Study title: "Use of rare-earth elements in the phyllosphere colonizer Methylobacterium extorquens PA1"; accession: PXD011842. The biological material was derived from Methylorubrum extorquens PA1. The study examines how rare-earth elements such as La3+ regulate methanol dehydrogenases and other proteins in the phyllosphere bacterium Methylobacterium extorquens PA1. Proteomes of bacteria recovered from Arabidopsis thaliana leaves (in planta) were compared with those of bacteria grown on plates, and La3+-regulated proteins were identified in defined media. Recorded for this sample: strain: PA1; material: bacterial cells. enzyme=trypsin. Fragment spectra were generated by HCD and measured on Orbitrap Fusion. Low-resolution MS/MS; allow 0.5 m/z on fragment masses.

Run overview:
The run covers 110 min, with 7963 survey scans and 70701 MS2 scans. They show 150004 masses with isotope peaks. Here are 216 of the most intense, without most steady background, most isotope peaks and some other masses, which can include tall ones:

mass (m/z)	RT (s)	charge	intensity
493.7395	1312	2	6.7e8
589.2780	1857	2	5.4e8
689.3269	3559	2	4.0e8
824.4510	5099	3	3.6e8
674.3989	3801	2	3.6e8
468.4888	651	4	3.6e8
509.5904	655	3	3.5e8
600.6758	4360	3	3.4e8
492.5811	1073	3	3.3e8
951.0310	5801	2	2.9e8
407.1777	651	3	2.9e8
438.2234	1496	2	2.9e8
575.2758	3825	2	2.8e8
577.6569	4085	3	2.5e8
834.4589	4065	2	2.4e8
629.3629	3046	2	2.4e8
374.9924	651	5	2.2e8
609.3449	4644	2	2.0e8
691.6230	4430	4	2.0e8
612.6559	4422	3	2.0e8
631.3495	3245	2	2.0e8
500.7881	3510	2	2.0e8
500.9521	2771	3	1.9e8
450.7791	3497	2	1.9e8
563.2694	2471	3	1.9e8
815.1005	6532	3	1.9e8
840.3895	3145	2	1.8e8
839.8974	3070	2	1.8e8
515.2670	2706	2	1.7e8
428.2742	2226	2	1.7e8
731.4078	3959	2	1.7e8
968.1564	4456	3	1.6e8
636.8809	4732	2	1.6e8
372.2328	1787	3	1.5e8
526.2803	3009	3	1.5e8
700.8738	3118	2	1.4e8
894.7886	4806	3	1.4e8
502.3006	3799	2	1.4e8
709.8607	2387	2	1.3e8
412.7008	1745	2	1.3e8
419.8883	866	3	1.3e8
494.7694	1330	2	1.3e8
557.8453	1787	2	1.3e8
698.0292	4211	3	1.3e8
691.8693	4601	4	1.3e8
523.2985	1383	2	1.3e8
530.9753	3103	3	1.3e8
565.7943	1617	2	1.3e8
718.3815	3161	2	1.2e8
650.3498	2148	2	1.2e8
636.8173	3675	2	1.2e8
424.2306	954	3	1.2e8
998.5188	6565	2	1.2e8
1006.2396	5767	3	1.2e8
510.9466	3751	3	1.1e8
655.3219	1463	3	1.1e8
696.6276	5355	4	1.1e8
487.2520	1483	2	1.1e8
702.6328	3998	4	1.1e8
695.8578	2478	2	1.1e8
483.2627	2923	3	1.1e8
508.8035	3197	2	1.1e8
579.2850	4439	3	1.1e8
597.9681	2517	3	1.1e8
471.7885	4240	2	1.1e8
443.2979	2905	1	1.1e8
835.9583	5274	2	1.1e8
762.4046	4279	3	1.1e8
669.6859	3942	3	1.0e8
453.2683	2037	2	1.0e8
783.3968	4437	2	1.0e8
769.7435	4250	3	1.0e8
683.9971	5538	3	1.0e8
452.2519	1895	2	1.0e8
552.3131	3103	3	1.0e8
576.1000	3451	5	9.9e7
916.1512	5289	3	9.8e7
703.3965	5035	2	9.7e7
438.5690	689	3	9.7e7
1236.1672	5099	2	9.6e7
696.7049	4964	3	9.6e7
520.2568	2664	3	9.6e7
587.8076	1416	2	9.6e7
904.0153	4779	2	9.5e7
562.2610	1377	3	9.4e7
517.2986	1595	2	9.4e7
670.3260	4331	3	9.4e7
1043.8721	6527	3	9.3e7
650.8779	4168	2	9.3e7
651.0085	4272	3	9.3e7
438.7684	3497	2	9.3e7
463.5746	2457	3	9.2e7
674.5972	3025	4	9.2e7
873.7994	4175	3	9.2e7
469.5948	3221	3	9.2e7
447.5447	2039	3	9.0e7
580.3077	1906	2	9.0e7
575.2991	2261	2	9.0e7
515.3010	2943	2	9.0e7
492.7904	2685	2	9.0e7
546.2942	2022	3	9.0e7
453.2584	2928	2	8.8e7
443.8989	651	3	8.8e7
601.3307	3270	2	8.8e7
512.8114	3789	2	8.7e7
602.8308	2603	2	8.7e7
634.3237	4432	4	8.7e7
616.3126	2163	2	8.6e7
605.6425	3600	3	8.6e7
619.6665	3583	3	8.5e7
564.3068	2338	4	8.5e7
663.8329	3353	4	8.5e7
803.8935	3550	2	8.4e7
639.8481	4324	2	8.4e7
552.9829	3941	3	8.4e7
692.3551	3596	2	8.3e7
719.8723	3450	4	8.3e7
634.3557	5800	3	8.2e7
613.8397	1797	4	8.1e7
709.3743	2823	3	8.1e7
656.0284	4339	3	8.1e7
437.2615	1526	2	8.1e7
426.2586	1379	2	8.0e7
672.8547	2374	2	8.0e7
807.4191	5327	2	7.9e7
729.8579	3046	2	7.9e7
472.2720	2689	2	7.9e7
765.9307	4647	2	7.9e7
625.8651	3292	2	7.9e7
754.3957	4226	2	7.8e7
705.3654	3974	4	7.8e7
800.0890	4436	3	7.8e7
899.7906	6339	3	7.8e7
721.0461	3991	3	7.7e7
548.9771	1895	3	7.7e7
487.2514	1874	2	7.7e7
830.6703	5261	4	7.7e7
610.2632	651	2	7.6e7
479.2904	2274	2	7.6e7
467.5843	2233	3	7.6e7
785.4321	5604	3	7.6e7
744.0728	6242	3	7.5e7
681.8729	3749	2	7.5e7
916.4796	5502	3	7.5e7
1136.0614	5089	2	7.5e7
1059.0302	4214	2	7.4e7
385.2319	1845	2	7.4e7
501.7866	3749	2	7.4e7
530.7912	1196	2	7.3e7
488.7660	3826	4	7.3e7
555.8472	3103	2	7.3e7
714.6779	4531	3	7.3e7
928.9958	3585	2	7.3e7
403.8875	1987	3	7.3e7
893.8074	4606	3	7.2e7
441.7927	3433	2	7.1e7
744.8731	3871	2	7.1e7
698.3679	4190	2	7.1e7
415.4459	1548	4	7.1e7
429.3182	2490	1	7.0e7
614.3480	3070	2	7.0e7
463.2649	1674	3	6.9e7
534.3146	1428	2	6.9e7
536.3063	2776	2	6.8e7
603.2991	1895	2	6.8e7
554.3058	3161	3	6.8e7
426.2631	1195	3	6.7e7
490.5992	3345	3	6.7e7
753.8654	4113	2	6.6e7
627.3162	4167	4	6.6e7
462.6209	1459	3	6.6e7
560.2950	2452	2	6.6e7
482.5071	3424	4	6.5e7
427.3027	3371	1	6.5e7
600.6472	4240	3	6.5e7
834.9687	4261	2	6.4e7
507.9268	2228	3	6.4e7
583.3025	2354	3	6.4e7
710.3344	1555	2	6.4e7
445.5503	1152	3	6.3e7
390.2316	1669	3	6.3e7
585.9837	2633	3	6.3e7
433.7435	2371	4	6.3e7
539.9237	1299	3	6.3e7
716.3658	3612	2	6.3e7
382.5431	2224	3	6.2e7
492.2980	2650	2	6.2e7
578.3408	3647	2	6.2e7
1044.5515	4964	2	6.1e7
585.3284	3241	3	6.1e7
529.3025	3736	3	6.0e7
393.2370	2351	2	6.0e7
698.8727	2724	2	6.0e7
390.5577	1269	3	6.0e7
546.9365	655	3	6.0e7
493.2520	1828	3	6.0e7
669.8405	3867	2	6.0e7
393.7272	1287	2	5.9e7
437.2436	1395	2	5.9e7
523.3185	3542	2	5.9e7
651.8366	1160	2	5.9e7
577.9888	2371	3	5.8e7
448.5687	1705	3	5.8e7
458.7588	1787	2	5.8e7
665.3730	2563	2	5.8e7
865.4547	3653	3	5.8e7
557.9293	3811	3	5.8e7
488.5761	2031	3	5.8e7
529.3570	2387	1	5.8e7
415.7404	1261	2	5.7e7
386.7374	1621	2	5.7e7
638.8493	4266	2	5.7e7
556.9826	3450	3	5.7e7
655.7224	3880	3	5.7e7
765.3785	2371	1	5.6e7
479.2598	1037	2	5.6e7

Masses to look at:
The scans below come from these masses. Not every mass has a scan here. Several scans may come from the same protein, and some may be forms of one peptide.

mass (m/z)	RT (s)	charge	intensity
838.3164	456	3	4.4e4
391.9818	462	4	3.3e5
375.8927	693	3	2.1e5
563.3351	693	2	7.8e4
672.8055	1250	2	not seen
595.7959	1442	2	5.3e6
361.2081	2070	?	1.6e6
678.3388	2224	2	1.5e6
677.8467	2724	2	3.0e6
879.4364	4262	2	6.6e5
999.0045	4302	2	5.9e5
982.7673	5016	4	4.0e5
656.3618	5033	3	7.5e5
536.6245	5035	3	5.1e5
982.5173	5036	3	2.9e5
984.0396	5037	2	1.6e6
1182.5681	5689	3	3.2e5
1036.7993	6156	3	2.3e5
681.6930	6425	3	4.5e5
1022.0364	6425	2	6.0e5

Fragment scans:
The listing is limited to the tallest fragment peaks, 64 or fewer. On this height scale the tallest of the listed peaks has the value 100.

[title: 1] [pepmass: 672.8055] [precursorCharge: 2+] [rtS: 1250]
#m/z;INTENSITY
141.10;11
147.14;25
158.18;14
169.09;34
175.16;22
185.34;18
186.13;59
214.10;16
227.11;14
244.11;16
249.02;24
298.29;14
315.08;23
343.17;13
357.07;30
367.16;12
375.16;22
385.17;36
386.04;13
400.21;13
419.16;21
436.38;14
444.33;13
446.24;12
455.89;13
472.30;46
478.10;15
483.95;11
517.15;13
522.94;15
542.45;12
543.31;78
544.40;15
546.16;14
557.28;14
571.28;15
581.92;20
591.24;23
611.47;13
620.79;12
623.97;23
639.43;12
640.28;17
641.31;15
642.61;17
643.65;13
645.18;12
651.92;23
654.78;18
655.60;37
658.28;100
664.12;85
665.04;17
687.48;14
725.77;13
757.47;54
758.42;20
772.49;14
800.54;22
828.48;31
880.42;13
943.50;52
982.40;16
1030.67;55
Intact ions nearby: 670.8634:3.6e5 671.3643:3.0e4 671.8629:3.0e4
Assignment: ANESN[Deamidated]AVDAPAER
Reliability: 0.98
Other candidates: none in contention
Assigned peaks: 175.16 -> y(1), 375.16 -> y(3), 472.30 -> y(4), 543.31 -> y(5), 658.28 -> y(6), 757.47 -> y(7), 828.48 -> y(8), 943.50 -> y(9), 1030.67 -> y(10), 186.13 -> b(2), 315.08 -> b(3), 517.15 -> b(5), 687.48 -> b(7), 169.09 -> b(2)-NH3, 385.17 -> b(4)-NH3, 571.28 -> b(6)-NH3, 158.18 -> a(2) or y(1)-NH3, 664.12 -> prec-H2O²⁺, 386.04 -> b(4)-NH3 M+1, 544.40 -> y(5) M+1, 758.42 -> y(7) M+1

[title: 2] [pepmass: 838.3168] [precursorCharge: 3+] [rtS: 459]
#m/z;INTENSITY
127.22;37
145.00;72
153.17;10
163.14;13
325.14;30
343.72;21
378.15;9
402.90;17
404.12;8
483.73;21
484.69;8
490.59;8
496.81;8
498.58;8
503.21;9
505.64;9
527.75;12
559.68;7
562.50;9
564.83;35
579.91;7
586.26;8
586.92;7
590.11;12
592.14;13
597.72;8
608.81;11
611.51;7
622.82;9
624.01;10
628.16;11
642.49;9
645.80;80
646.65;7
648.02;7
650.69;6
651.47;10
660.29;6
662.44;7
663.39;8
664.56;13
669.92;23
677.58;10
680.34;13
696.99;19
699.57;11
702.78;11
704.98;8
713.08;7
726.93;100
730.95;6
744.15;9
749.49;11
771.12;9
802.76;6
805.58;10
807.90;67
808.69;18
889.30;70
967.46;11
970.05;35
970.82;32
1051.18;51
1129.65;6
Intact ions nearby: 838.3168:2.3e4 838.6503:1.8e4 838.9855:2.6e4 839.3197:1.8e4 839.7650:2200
Assignment: none found

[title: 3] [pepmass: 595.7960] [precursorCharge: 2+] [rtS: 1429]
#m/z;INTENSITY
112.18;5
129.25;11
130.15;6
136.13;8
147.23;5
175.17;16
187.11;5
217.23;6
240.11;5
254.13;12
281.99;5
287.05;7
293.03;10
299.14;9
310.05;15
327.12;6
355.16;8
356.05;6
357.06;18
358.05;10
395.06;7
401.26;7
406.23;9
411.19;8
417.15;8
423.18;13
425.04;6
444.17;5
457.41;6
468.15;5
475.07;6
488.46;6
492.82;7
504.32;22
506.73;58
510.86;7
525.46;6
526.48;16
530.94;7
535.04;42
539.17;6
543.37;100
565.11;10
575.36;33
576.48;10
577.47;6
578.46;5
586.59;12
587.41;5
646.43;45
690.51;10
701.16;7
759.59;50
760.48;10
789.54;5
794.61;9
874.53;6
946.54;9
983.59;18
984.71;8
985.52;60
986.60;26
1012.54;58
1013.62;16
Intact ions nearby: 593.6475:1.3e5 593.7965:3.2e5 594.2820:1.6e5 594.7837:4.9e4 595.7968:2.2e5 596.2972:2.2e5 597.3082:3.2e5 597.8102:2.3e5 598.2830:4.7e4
Assignment: IEASAAIEAC[Carbamidomethyl]R
Reliability: 0.50
Other candidates: none in contention
Assigned peaks: 175.17 -> y(1), 406.23 -> y(3), 535.04 -> y(4), 401.26 -> b(4), 543.37 -> b(6), 525.46 -> b(6)-H2O, 586.59 -> prec-H2O²⁺

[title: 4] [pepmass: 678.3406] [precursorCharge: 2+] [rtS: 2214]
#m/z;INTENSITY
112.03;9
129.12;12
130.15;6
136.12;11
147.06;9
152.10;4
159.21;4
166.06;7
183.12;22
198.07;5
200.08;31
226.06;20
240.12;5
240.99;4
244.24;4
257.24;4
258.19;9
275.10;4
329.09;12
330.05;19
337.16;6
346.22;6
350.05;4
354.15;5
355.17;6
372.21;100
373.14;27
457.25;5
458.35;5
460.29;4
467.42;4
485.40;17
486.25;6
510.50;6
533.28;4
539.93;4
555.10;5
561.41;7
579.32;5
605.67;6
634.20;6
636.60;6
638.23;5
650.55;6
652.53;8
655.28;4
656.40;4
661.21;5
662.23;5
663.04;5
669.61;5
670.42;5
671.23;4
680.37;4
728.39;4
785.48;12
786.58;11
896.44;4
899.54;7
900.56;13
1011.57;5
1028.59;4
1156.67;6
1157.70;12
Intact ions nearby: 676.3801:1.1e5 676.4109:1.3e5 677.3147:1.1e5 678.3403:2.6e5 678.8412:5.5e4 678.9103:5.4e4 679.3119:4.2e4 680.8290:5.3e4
Assignment: AQEQNGGWLPQK
Reliability: 0.99
Other candidates: none in contention
Assigned peaks: 147.06 -> y(1), 275.10 -> y(2), 372.21 -> y(3), 485.40 -> y(4), 728.39 -> y(6), 785.48 -> y(7), 899.54 -> y(8), 1156.67 -> y(10), 200.08 -> b(2), 329.09 -> b(3), 457.25 -> b(4), 129.12 -> y(1)-H2O, 257.24 -> y(2)-H2O, 258.19 -> y(2)-NH3, 354.15 -> y(3)-H2O, 355.17 -> y(3)-NH3, 183.12 -> b(2)-NH3, 159.21 -> imm W, 373.14 -> y(3) M+1, 486.25 -> y(4) M+1

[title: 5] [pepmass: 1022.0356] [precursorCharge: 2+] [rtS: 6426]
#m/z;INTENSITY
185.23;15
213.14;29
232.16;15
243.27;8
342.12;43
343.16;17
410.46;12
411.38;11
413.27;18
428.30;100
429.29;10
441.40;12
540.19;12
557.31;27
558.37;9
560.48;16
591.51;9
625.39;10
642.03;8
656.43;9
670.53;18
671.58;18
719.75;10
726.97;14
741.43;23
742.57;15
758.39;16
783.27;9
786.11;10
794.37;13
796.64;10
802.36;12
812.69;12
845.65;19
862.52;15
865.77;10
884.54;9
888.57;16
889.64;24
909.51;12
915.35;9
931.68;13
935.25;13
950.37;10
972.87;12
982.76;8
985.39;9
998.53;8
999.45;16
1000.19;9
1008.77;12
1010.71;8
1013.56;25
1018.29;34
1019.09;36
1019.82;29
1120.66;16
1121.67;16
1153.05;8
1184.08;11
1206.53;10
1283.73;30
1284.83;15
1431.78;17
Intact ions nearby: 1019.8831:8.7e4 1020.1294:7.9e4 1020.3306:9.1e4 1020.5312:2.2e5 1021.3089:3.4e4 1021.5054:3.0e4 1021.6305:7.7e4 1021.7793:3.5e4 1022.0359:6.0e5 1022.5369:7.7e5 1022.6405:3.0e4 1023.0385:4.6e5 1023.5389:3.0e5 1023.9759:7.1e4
Assignment: VLEVATFYTMFALEPVGR
Reliability: 0.99
Other candidates: none in contention
Assigned peaks: 232.16 -> y(2), 428.30 -> y(4), 557.31 -> y(5), 670.53 -> y(6), 741.43 -> y(7), 888.57 -> y(8), 1120.66 -> y(10), 1283.73 -> y(11), 972.87 -> y(17)²⁺, 213.14 -> b(2), 342.12 -> b(3), 441.40 -> b(4), 185.23 -> a(2), 413.27 -> a(4), 429.29 -> y(4) M+1, 558.37 -> y(5) M+1, 1284.83 -> y(11) M+1

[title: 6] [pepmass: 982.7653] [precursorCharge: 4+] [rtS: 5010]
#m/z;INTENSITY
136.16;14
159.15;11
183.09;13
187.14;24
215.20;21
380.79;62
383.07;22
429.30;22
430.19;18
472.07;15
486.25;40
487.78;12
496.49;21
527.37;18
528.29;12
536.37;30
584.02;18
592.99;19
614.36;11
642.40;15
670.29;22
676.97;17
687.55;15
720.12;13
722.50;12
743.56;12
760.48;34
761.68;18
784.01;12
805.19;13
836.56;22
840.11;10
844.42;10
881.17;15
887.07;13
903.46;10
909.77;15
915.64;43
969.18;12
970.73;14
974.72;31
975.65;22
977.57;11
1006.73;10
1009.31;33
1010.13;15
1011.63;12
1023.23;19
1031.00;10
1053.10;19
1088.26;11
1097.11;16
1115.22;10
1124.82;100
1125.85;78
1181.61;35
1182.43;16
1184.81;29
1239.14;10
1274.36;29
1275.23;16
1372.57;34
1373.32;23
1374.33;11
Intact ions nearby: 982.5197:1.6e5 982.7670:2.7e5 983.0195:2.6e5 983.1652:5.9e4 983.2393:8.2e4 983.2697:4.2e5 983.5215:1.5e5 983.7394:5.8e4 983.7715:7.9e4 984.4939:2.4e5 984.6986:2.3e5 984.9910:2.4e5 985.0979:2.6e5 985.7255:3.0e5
Assignment: TLPPRAPLQPIPVWIGSSPTEGAMALAREEQEAQASK picked at isotope +1
Reliability: 0.10
Other candidates: TLPPRAPLQPIPVWIGSSPTEGAMALAREEQ[Deamidated]EAQASK, probability 0.10; TLPPRAPLQPIPVWIGSSPTEGAMALAREEQEAQ[Deamidated]ASK, probability 0.05
Assigned peaks (top candidate): 1009.31 -> y(19)²⁺, 1124.82 -> y(22)²⁺, 1274.36 -> y(24)²⁺, 1372.57 -> y(26)²⁺, 215.20 -> b(2), 974.72 -> b(9), 487.78 -> b(9)²⁺, 536.37 -> b(10)²⁺, 1184.81 -> b(11), 592.99 -> b(11)²⁺, 784.01 -> b(14)²⁺, 187.14 -> a(2), 159.15 -> imm W, 975.65 -> b(9) M+1

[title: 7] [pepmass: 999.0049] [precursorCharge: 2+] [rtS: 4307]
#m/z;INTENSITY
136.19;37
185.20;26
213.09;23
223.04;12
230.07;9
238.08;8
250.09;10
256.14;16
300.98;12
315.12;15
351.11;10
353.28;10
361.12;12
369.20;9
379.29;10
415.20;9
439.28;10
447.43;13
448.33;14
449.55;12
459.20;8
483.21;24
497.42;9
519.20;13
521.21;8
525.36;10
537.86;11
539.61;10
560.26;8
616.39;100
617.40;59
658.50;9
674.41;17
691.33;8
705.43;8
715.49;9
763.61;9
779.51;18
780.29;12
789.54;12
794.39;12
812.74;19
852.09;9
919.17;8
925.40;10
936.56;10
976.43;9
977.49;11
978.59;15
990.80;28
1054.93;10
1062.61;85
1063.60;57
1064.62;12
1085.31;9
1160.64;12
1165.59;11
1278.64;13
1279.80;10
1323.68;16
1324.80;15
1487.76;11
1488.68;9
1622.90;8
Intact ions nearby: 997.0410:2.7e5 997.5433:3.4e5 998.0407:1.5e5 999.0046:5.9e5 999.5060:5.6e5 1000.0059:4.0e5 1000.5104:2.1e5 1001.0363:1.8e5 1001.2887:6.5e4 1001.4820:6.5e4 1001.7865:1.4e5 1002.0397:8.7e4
Assignment: VLYSQGATDPWYPASITK
Reliability: 0.90
Other candidates: none in contention
Assigned peaks: 361.12 -> y(3), 448.33 -> y(4), 519.20 -> y(5), 616.39 -> y(6), 779.51 -> y(7), 1062.61 -> y(9), 1278.64 -> y(11), 213.09 -> b(2), 230.07 -> y(2)-H2O, 1160.64 -> y(10)-NH3, 185.20 -> a(2), 691.33 -> a(7), 136.19 -> imm Y, 1063.60 -> y(9) M+1, 1279.80 -> y(11) M+1

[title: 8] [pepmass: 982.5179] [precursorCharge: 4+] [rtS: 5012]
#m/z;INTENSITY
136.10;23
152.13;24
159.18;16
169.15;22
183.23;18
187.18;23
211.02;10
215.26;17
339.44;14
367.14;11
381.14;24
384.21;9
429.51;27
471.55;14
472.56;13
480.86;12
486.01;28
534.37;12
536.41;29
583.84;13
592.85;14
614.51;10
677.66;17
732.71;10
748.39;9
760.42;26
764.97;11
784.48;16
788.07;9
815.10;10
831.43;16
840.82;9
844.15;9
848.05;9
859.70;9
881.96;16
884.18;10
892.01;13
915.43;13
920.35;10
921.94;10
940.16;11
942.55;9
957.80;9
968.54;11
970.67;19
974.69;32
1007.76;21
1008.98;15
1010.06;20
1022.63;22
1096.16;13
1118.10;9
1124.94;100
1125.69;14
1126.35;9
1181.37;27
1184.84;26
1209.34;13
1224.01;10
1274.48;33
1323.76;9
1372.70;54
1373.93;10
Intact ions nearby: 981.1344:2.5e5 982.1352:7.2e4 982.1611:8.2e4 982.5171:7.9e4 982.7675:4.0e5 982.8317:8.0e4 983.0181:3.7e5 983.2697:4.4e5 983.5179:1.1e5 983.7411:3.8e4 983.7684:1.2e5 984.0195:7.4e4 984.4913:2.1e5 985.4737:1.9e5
Assignment: TLPPRAPLQPIPVWIGSSPTEGAMALAREEQEAQASK
Reliability: 0.90
Other candidates: none in contention
Assigned peaks: 1096.16 -> y(21)²⁺, 1124.94 -> y(22)²⁺, 1181.37 -> y(23)²⁺, 788.07 -> y(23)³⁺, 1274.48 -> y(24)²⁺, 1323.76 -> y(25)²⁺, 915.43 -> y(26)³⁺, 215.26 -> b(2), 974.69 -> b(9), 536.41 -> b(10)²⁺, 1184.84 -> b(11), 840.82 -> b(15)²⁺, 187.18 -> a(2), 159.18 -> imm W

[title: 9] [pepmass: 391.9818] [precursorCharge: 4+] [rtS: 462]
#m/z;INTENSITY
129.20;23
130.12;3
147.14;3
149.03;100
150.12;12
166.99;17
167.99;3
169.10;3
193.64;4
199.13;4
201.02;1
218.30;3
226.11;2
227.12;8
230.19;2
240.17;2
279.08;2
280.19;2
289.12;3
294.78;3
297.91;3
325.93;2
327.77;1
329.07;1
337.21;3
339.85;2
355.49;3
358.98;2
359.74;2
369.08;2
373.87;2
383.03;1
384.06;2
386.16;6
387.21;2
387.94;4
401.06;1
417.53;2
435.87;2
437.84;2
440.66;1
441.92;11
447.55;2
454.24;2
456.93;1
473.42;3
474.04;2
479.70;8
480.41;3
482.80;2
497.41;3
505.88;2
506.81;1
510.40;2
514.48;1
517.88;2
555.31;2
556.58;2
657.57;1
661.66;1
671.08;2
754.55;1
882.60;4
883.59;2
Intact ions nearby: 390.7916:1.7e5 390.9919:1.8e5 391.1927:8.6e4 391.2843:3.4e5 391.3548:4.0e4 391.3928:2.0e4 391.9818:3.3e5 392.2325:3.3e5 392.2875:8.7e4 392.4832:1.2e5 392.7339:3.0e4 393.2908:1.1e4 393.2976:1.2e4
Assignment: KPEVTKPEAAKPAAK
Reliability: 0.99
Other candidates: none in contention
Assigned peaks: 147.14 -> y(1), 218.30 -> y(2), 386.16 -> y(4), 193.64 -> y(4)²⁺, 882.60 -> y(9), 441.92 -> y(9)²⁺, 556.58 -> y(11)²⁺, 479.70 -> y(14)³⁺, 129.20 -> y(1)-H2O, 337.21 -> b(3)-H2O, 387.21 -> y(4) M+1, 883.59 -> y(9) M+1

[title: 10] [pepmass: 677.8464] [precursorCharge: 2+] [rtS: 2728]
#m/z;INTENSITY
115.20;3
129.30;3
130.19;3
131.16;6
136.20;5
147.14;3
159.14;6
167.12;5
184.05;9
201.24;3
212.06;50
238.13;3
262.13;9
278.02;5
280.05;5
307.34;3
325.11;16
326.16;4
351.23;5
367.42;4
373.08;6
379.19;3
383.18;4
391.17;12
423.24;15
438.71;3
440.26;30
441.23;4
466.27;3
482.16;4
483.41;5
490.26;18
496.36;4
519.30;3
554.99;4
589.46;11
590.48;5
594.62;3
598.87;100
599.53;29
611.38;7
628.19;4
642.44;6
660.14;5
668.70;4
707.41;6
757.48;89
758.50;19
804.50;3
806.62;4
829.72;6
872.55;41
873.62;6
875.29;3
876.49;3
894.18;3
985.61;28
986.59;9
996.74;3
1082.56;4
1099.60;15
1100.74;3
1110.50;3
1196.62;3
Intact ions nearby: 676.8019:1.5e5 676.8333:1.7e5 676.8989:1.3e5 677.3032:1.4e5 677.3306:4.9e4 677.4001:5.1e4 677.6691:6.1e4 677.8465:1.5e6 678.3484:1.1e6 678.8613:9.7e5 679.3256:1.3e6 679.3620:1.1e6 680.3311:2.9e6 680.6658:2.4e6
Assignment: ASPNLDPAVVEDK
Reliability: 0.99
Other candidates: none in contention
Assigned peaks: 147.14 -> y(1), 262.13 -> y(2), 391.17 -> y(3), 490.26 -> y(4), 589.46 -> y(5), 757.48 -> y(7), 872.55 -> y(8), 985.61 -> y(9), 1099.60 -> y(10), 1196.62 -> y(11), 598.87 -> y(11)²⁺, 159.14 -> b(2), 483.41 -> b(5), 130.19 -> y(1)-NH3, 1082.56 -> y(10)-NH3, 238.13 -> b(3)-H2O, 466.27 -> b(5)-NH3, 131.16 -> a(2), 590.48 -> y(5) M+1, 758.50 -> y(7) M+1, 873.62 -> y(8) M+1, 986.59 -> y(9) M+1, 1100.74 -> y(10) M+1

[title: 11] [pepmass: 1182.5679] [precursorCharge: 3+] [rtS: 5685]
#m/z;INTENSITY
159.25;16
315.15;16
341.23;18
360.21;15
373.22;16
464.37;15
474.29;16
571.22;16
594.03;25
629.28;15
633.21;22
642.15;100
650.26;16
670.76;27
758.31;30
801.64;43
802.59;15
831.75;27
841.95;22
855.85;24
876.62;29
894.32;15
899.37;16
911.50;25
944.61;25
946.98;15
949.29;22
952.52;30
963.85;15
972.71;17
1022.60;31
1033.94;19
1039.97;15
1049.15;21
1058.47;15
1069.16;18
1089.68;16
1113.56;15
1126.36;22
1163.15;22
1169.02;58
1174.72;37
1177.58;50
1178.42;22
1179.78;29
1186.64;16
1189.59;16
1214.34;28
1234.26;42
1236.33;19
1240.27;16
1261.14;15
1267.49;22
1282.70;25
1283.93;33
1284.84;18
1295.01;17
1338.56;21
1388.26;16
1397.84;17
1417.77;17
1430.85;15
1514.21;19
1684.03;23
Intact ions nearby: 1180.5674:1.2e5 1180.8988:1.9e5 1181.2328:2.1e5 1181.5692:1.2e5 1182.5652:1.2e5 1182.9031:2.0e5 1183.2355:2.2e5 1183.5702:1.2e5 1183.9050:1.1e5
Assignment: no peptide assigned

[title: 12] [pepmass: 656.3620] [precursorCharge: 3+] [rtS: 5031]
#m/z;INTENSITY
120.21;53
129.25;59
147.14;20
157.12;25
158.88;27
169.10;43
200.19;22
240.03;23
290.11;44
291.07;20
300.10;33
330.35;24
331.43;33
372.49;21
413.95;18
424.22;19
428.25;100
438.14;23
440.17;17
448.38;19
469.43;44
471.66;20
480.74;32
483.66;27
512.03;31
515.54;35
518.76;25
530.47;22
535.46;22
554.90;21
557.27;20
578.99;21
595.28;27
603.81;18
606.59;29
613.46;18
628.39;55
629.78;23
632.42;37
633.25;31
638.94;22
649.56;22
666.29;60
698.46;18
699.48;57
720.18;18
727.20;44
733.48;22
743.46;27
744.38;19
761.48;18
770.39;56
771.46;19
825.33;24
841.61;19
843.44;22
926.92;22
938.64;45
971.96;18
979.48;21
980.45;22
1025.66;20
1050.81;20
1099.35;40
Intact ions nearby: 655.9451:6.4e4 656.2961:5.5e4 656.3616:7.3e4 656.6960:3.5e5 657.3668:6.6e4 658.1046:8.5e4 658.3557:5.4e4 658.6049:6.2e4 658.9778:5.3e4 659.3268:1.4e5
Assignment: VSLDTLLTVSPAAAAEPPSK
Reliability: 0.99
Other candidates: none in contention
Assigned peaks: 147.14 -> y(1), 331.43 -> y(3), 428.25 -> y(4), 557.27 -> y(5), 628.39 -> y(6), 699.48 -> y(7), 770.39 -> y(8), 841.61 -> y(9), 938.64 -> y(10), 1025.66 -> y(11), 613.46 -> y(13)²⁺, 300.10 -> b(3), 843.44 -> b(8), 515.54 -> b(10)²⁺, 129.25 -> y(1)-H2O, 169.10 -> b(2)-H2O, 761.48 -> b(16)-H2O²⁺, 771.46 -> y(8) M+1

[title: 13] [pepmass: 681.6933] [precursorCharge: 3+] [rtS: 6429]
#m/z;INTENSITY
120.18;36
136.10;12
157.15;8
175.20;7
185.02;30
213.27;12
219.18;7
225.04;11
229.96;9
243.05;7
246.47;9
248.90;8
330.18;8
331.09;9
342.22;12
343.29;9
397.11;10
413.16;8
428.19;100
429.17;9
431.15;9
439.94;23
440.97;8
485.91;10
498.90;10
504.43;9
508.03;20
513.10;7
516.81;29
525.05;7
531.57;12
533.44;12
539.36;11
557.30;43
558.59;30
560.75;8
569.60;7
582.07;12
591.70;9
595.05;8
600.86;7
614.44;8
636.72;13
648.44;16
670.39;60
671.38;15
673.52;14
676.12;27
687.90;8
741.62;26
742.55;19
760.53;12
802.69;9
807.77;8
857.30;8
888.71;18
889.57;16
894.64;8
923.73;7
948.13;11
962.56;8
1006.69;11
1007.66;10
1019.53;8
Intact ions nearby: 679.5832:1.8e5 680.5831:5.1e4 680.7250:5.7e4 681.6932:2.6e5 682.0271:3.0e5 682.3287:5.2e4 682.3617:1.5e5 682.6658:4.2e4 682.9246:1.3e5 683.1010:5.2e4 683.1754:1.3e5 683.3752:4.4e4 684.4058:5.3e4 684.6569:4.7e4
The same neutral mass as scan 5, at another charge and at about the same time. Recurring here: that scan's b(2), b(3), y(4), y(5), y(6), y(7) and y(8).
Assignment: VLEVATFYTMFALEPVGR
Reliability: 0.99
Other candidates: none in contention
Assigned peaks: 175.20 -> y(1), 331.09 -> y(3), 428.19 -> y(4), 557.30 -> y(5), 670.39 -> y(6), 741.62 -> y(7), 888.71 -> y(8), 1019.53 -> y(9), 560.75 -> y(10)²⁺, 213.27 -> b(2), 342.22 -> b(3), 760.53 -> b(7), 923.73 -> b(8), 513.10 -> b(9)²⁺, 857.30 -> b(15)²⁺, 157.15 -> y(1)-H2O, 539.36 -> y(5)-H2O, 569.60 -> b(10)-H2O²⁺, 185.02 -> a(2), 676.12 -> prec-H2O³⁺, 120.18 -> imm F, 136.10 -> imm Y, 429.17 -> y(4) M+1, 671.38 -> y(6) M+1

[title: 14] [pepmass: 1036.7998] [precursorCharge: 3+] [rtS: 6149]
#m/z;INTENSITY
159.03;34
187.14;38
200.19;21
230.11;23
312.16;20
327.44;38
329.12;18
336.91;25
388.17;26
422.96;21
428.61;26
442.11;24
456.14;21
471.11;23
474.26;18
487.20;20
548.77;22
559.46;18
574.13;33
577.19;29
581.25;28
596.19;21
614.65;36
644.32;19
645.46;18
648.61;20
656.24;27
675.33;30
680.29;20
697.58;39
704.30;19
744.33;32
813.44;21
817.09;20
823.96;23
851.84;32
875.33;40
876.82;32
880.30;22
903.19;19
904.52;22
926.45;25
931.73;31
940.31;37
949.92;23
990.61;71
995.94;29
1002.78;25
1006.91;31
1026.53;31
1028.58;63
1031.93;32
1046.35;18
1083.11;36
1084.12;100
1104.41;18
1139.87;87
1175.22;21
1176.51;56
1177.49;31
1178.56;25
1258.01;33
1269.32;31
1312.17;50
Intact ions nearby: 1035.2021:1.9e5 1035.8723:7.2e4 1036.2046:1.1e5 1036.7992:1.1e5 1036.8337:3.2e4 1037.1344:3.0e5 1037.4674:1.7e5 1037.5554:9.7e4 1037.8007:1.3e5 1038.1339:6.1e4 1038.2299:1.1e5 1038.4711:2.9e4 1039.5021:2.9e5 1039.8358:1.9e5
Assignment: SANDVSWAIGEGLGGSVEGFADMMNETAHR
Reliability: 0.90
Other candidates: none in contention
Assigned peaks: 312.16 -> y(2), 1104.41 -> y(9), 876.82 -> y(16)²⁺, 1083.11 -> y(21)²⁺, 1139.87 -> y(22)²⁺, 1175.22 -> y(23)²⁺, 388.17 -> b(4), 487.20 -> b(5), 574.13 -> b(6), 596.19 -> y(5)-NH3, 813.44 -> b(8)-H2O, 926.45 -> b(9)-H2O

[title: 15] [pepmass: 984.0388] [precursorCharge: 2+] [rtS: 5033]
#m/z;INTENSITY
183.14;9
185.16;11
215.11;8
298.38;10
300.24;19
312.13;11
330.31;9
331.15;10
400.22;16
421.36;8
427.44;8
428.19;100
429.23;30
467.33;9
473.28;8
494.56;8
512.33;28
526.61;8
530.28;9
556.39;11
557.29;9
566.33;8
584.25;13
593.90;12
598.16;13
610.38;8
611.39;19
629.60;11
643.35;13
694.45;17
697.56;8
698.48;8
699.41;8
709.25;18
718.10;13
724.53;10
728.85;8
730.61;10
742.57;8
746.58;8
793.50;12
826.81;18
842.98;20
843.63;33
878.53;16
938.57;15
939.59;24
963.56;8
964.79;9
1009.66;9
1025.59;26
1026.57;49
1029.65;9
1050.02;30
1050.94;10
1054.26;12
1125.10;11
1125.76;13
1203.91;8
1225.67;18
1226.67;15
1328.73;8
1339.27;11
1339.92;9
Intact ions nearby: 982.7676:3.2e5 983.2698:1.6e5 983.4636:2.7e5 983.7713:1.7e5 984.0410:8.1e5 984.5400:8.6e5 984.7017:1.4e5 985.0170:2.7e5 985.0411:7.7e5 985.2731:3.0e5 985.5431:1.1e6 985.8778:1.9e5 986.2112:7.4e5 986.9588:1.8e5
Same neutral mass as scan 12, at another charge and at about the same time. Shared peaks include that scan's b(3), b(8), y(3), y(4), y(7), y(10) and y(11).
Assignment: VSLDTLLTVSPAAAAEPPSK
Reliability: 0.99
Other candidates: none in contention
Assigned peaks: 331.15 -> y(3), 428.19 -> y(4), 699.41 -> y(7), 938.57 -> y(10), 1025.59 -> y(11), 1225.67 -> y(13), 300.24 -> b(3), 742.57 -> b(7), 843.63 -> b(8), 1029.65 -> b(10), 1339.92 -> b(14), 610.38 -> y(6)-H2O, 724.53 -> b(7)-H2O, 611.39 -> b(6)-H2O or y(6)-NH3, 429.23 -> y(4) M+1, 1226.67 -> y(13) M+1

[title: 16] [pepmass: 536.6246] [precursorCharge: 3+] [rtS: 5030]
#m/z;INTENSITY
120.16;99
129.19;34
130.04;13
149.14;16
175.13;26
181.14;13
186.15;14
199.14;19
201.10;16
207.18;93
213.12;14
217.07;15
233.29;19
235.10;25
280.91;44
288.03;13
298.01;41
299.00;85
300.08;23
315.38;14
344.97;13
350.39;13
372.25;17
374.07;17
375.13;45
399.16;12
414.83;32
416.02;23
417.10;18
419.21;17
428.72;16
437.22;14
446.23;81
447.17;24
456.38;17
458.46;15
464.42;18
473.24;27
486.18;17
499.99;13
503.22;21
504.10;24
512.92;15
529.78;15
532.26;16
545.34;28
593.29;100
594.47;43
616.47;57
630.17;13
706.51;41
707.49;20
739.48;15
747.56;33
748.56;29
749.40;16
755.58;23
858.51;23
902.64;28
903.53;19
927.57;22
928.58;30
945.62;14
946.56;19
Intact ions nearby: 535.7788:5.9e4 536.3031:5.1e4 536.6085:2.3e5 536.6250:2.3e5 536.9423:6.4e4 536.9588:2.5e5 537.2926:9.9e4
Assignment: GKPFPDLFLFAAER
Reliability: 0.98
Other candidates: none in contention
Assigned peaks: 175.13 -> y(1), 375.13 -> y(3), 446.23 -> y(4), 593.29 -> y(5), 706.51 -> y(6), 186.15 -> b(2), 120.16 -> imm F, 447.17 -> y(4) M+1, 594.47 -> y(5) M+1, 707.49 -> y(6) M+1

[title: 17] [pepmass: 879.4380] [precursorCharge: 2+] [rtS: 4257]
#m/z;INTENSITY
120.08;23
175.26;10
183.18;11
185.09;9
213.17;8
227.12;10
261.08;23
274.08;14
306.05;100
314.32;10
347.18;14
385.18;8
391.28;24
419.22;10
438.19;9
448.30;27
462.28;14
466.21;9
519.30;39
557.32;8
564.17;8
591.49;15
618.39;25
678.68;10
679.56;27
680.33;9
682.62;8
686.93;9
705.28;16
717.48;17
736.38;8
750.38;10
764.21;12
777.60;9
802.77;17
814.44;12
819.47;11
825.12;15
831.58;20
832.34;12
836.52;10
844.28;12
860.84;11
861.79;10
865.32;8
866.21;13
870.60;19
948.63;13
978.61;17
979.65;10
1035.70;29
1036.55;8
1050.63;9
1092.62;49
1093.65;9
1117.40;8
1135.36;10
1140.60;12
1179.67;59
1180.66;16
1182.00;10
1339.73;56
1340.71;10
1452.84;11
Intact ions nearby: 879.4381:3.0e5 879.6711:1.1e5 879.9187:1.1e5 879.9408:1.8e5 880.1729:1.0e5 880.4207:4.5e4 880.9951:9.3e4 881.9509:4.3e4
Assignment: TGFIC[Carbamidomethyl]SGGFNVVATATR
Reliability: 0.99
Other candidates: none in contention
Assigned peaks: 175.26 -> y(1), 347.18 -> y(3), 448.30 -> y(4), 519.30 -> y(5), 618.39 -> y(6), 717.48 -> y(7), 831.58 -> y(8), 978.61 -> y(9), 1035.70 -> y(10), 1092.62 -> y(11), 1179.67 -> y(12), 1339.73 -> y(13), 1452.84 -> y(14), 306.05 -> b(3), 419.22 -> b(4), 1140.60 -> b(11), 814.44 -> y(8)-NH3, 705.28 -> b(7)-H2O, 391.28 -> a(4), 870.60 -> prec-H2O²⁺, 120.08 -> imm F, 979.65 -> y(9) M+1, 1036.55 -> y(10) M+1, 1093.65 -> y(11) M+1, 1180.66 -> y(12) M+1, 1340.71 -> y(13) M+1

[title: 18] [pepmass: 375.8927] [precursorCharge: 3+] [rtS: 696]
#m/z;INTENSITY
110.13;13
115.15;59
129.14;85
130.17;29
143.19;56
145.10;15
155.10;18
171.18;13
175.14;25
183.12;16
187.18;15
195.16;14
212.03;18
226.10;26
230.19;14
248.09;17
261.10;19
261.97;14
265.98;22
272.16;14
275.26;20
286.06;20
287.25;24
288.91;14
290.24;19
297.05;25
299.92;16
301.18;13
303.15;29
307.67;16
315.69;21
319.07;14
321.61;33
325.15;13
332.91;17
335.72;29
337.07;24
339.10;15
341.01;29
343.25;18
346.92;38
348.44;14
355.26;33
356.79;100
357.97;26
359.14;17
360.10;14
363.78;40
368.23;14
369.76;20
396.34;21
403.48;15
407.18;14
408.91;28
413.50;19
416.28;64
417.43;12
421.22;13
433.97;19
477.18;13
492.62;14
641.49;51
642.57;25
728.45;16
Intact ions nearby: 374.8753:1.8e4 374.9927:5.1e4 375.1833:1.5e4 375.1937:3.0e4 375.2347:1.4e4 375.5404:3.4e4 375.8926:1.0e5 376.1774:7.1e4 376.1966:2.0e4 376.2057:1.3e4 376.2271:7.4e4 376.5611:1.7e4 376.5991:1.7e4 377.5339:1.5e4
Assignment: AAAVTAPKPATK
Reliability: 0.99
Other candidates: none in contention
Assigned peaks: 248.09 -> y(2), 319.07 -> y(3), 416.28 -> y(4), 641.49 -> y(6), 321.61 -> y(6)²⁺, 356.79 -> y(7)²⁺, 492.62 -> y(10)²⁺, 143.19 -> b(2), 129.14 -> y(1)-H2O, 115.15 -> a(2), 417.43 -> y(4) M+1, 642.57 -> y(6) M+1

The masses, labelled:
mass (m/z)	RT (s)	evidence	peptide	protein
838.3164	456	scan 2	unlabelled	-
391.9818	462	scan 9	KPEVTKPEAAKPAAK	Serine-type D-alanyl-D-alanine carboxypeptidase (A0A2N9AVX1)
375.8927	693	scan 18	AAAVTAPKPATK	Serine-type D-alanyl-D-alanine carboxypeptidase (A0A2N9AVX1)
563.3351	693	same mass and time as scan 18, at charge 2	AAAVTAPKPATK	Serine-type D-alanyl-D-alanine carboxypeptidase (A0A2N9AVX1)
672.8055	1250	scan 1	ANESN[Deamidated]AVDAPAER	NADH-quinone oxidoreductase, E subunit (B7KQ62)
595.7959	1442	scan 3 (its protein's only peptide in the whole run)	IEASAAIEAC[Carbamidomethyl]R (uncertain)	Peptidase C14 (A0A1S1NVI3), if the peptide is right (rests on one peptide)
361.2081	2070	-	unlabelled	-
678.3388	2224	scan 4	AQEQNGGWLPQK	NADH-quinone oxidoreductase, E subunit (B7KQ62)
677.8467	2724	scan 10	ASPNLDPAVVEDK	NADH-quinone oxidoreductase, E subunit (B7KQ62)
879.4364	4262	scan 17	TGFIC[Carbamidomethyl]SGGFNVVATATR	Serine-type D-alanyl-D-alanine carboxypeptidase (A0A2N9AVX1)
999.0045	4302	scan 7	VLYSQGATDPWYPASITK	Serine-type D-alanyl-D-alanine carboxypeptidase (A0A2N9AVX1)
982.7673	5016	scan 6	TLPPRAPLQPIPVWIGSSPTEGAMALAREEQEAQASK picked at isotope +1 (only a guess)	Serine-type D-alanyl-D-alanine carboxypeptidase (A0A2N9AVX1), if the peptide is right
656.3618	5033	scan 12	VSLDTLLTVSPAAAAEPPSK	Serine-type D-alanyl-D-alanine carboxypeptidase (A0A2N9AVX1)
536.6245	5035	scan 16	GKPFPDLFLFAAER	Putative haloacid dehalogenase family hydrolase (A0A2N9AP07)
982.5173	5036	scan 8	TLPPRAPLQPIPVWIGSSPTEGAMALAREEQEAQASK	Serine-type D-alanyl-D-alanine carboxypeptidase (A0A2N9AVX1)
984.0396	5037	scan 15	VSLDTLLTVSPAAAAEPPSK	Serine-type D-alanyl-D-alanine carboxypeptidase (A0A2N9AVX1)
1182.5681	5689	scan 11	unlabelled	-
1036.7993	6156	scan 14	SANDVSWAIGEGLGGSVEGFADMMNETAHR	Serine-type D-alanyl-D-alanine carboxypeptidase (A0A2N9AVX1)
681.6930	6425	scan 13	VLEVATFYTMFALEPVGR	NADH-quinone oxidoreductase, E subunit (B7KQ62)
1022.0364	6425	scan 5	VLEVATFYTMFALEPVGR	NADH-quinone oxidoreductase, E subunit (B7KQ62)

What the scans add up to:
- Scans 1, 4, 5, 10 and 13: 4 peptides of NADH-quinone oxidoreductase, E subunit (Mchl_1210, B7KQ62, Methylorubrum extorquens). These scans cover residues 49-60, 76-93, 254-266 and 287-299 of its 412 residues.
- Scans 7, 8, 9, 12, 14, 15, 17 and 18: 7 peptides of Serine-type D-alanyl-D-alanine carboxypeptidase (TK0001_4910, A0A2N9AVX1, Methylorubrum extorquens). These scans cover residues 40-57, 73-92, 114-143, 217-233, 347-383, 425-436 and 473-487 of its 501 residues. Scan 6 may belong here too.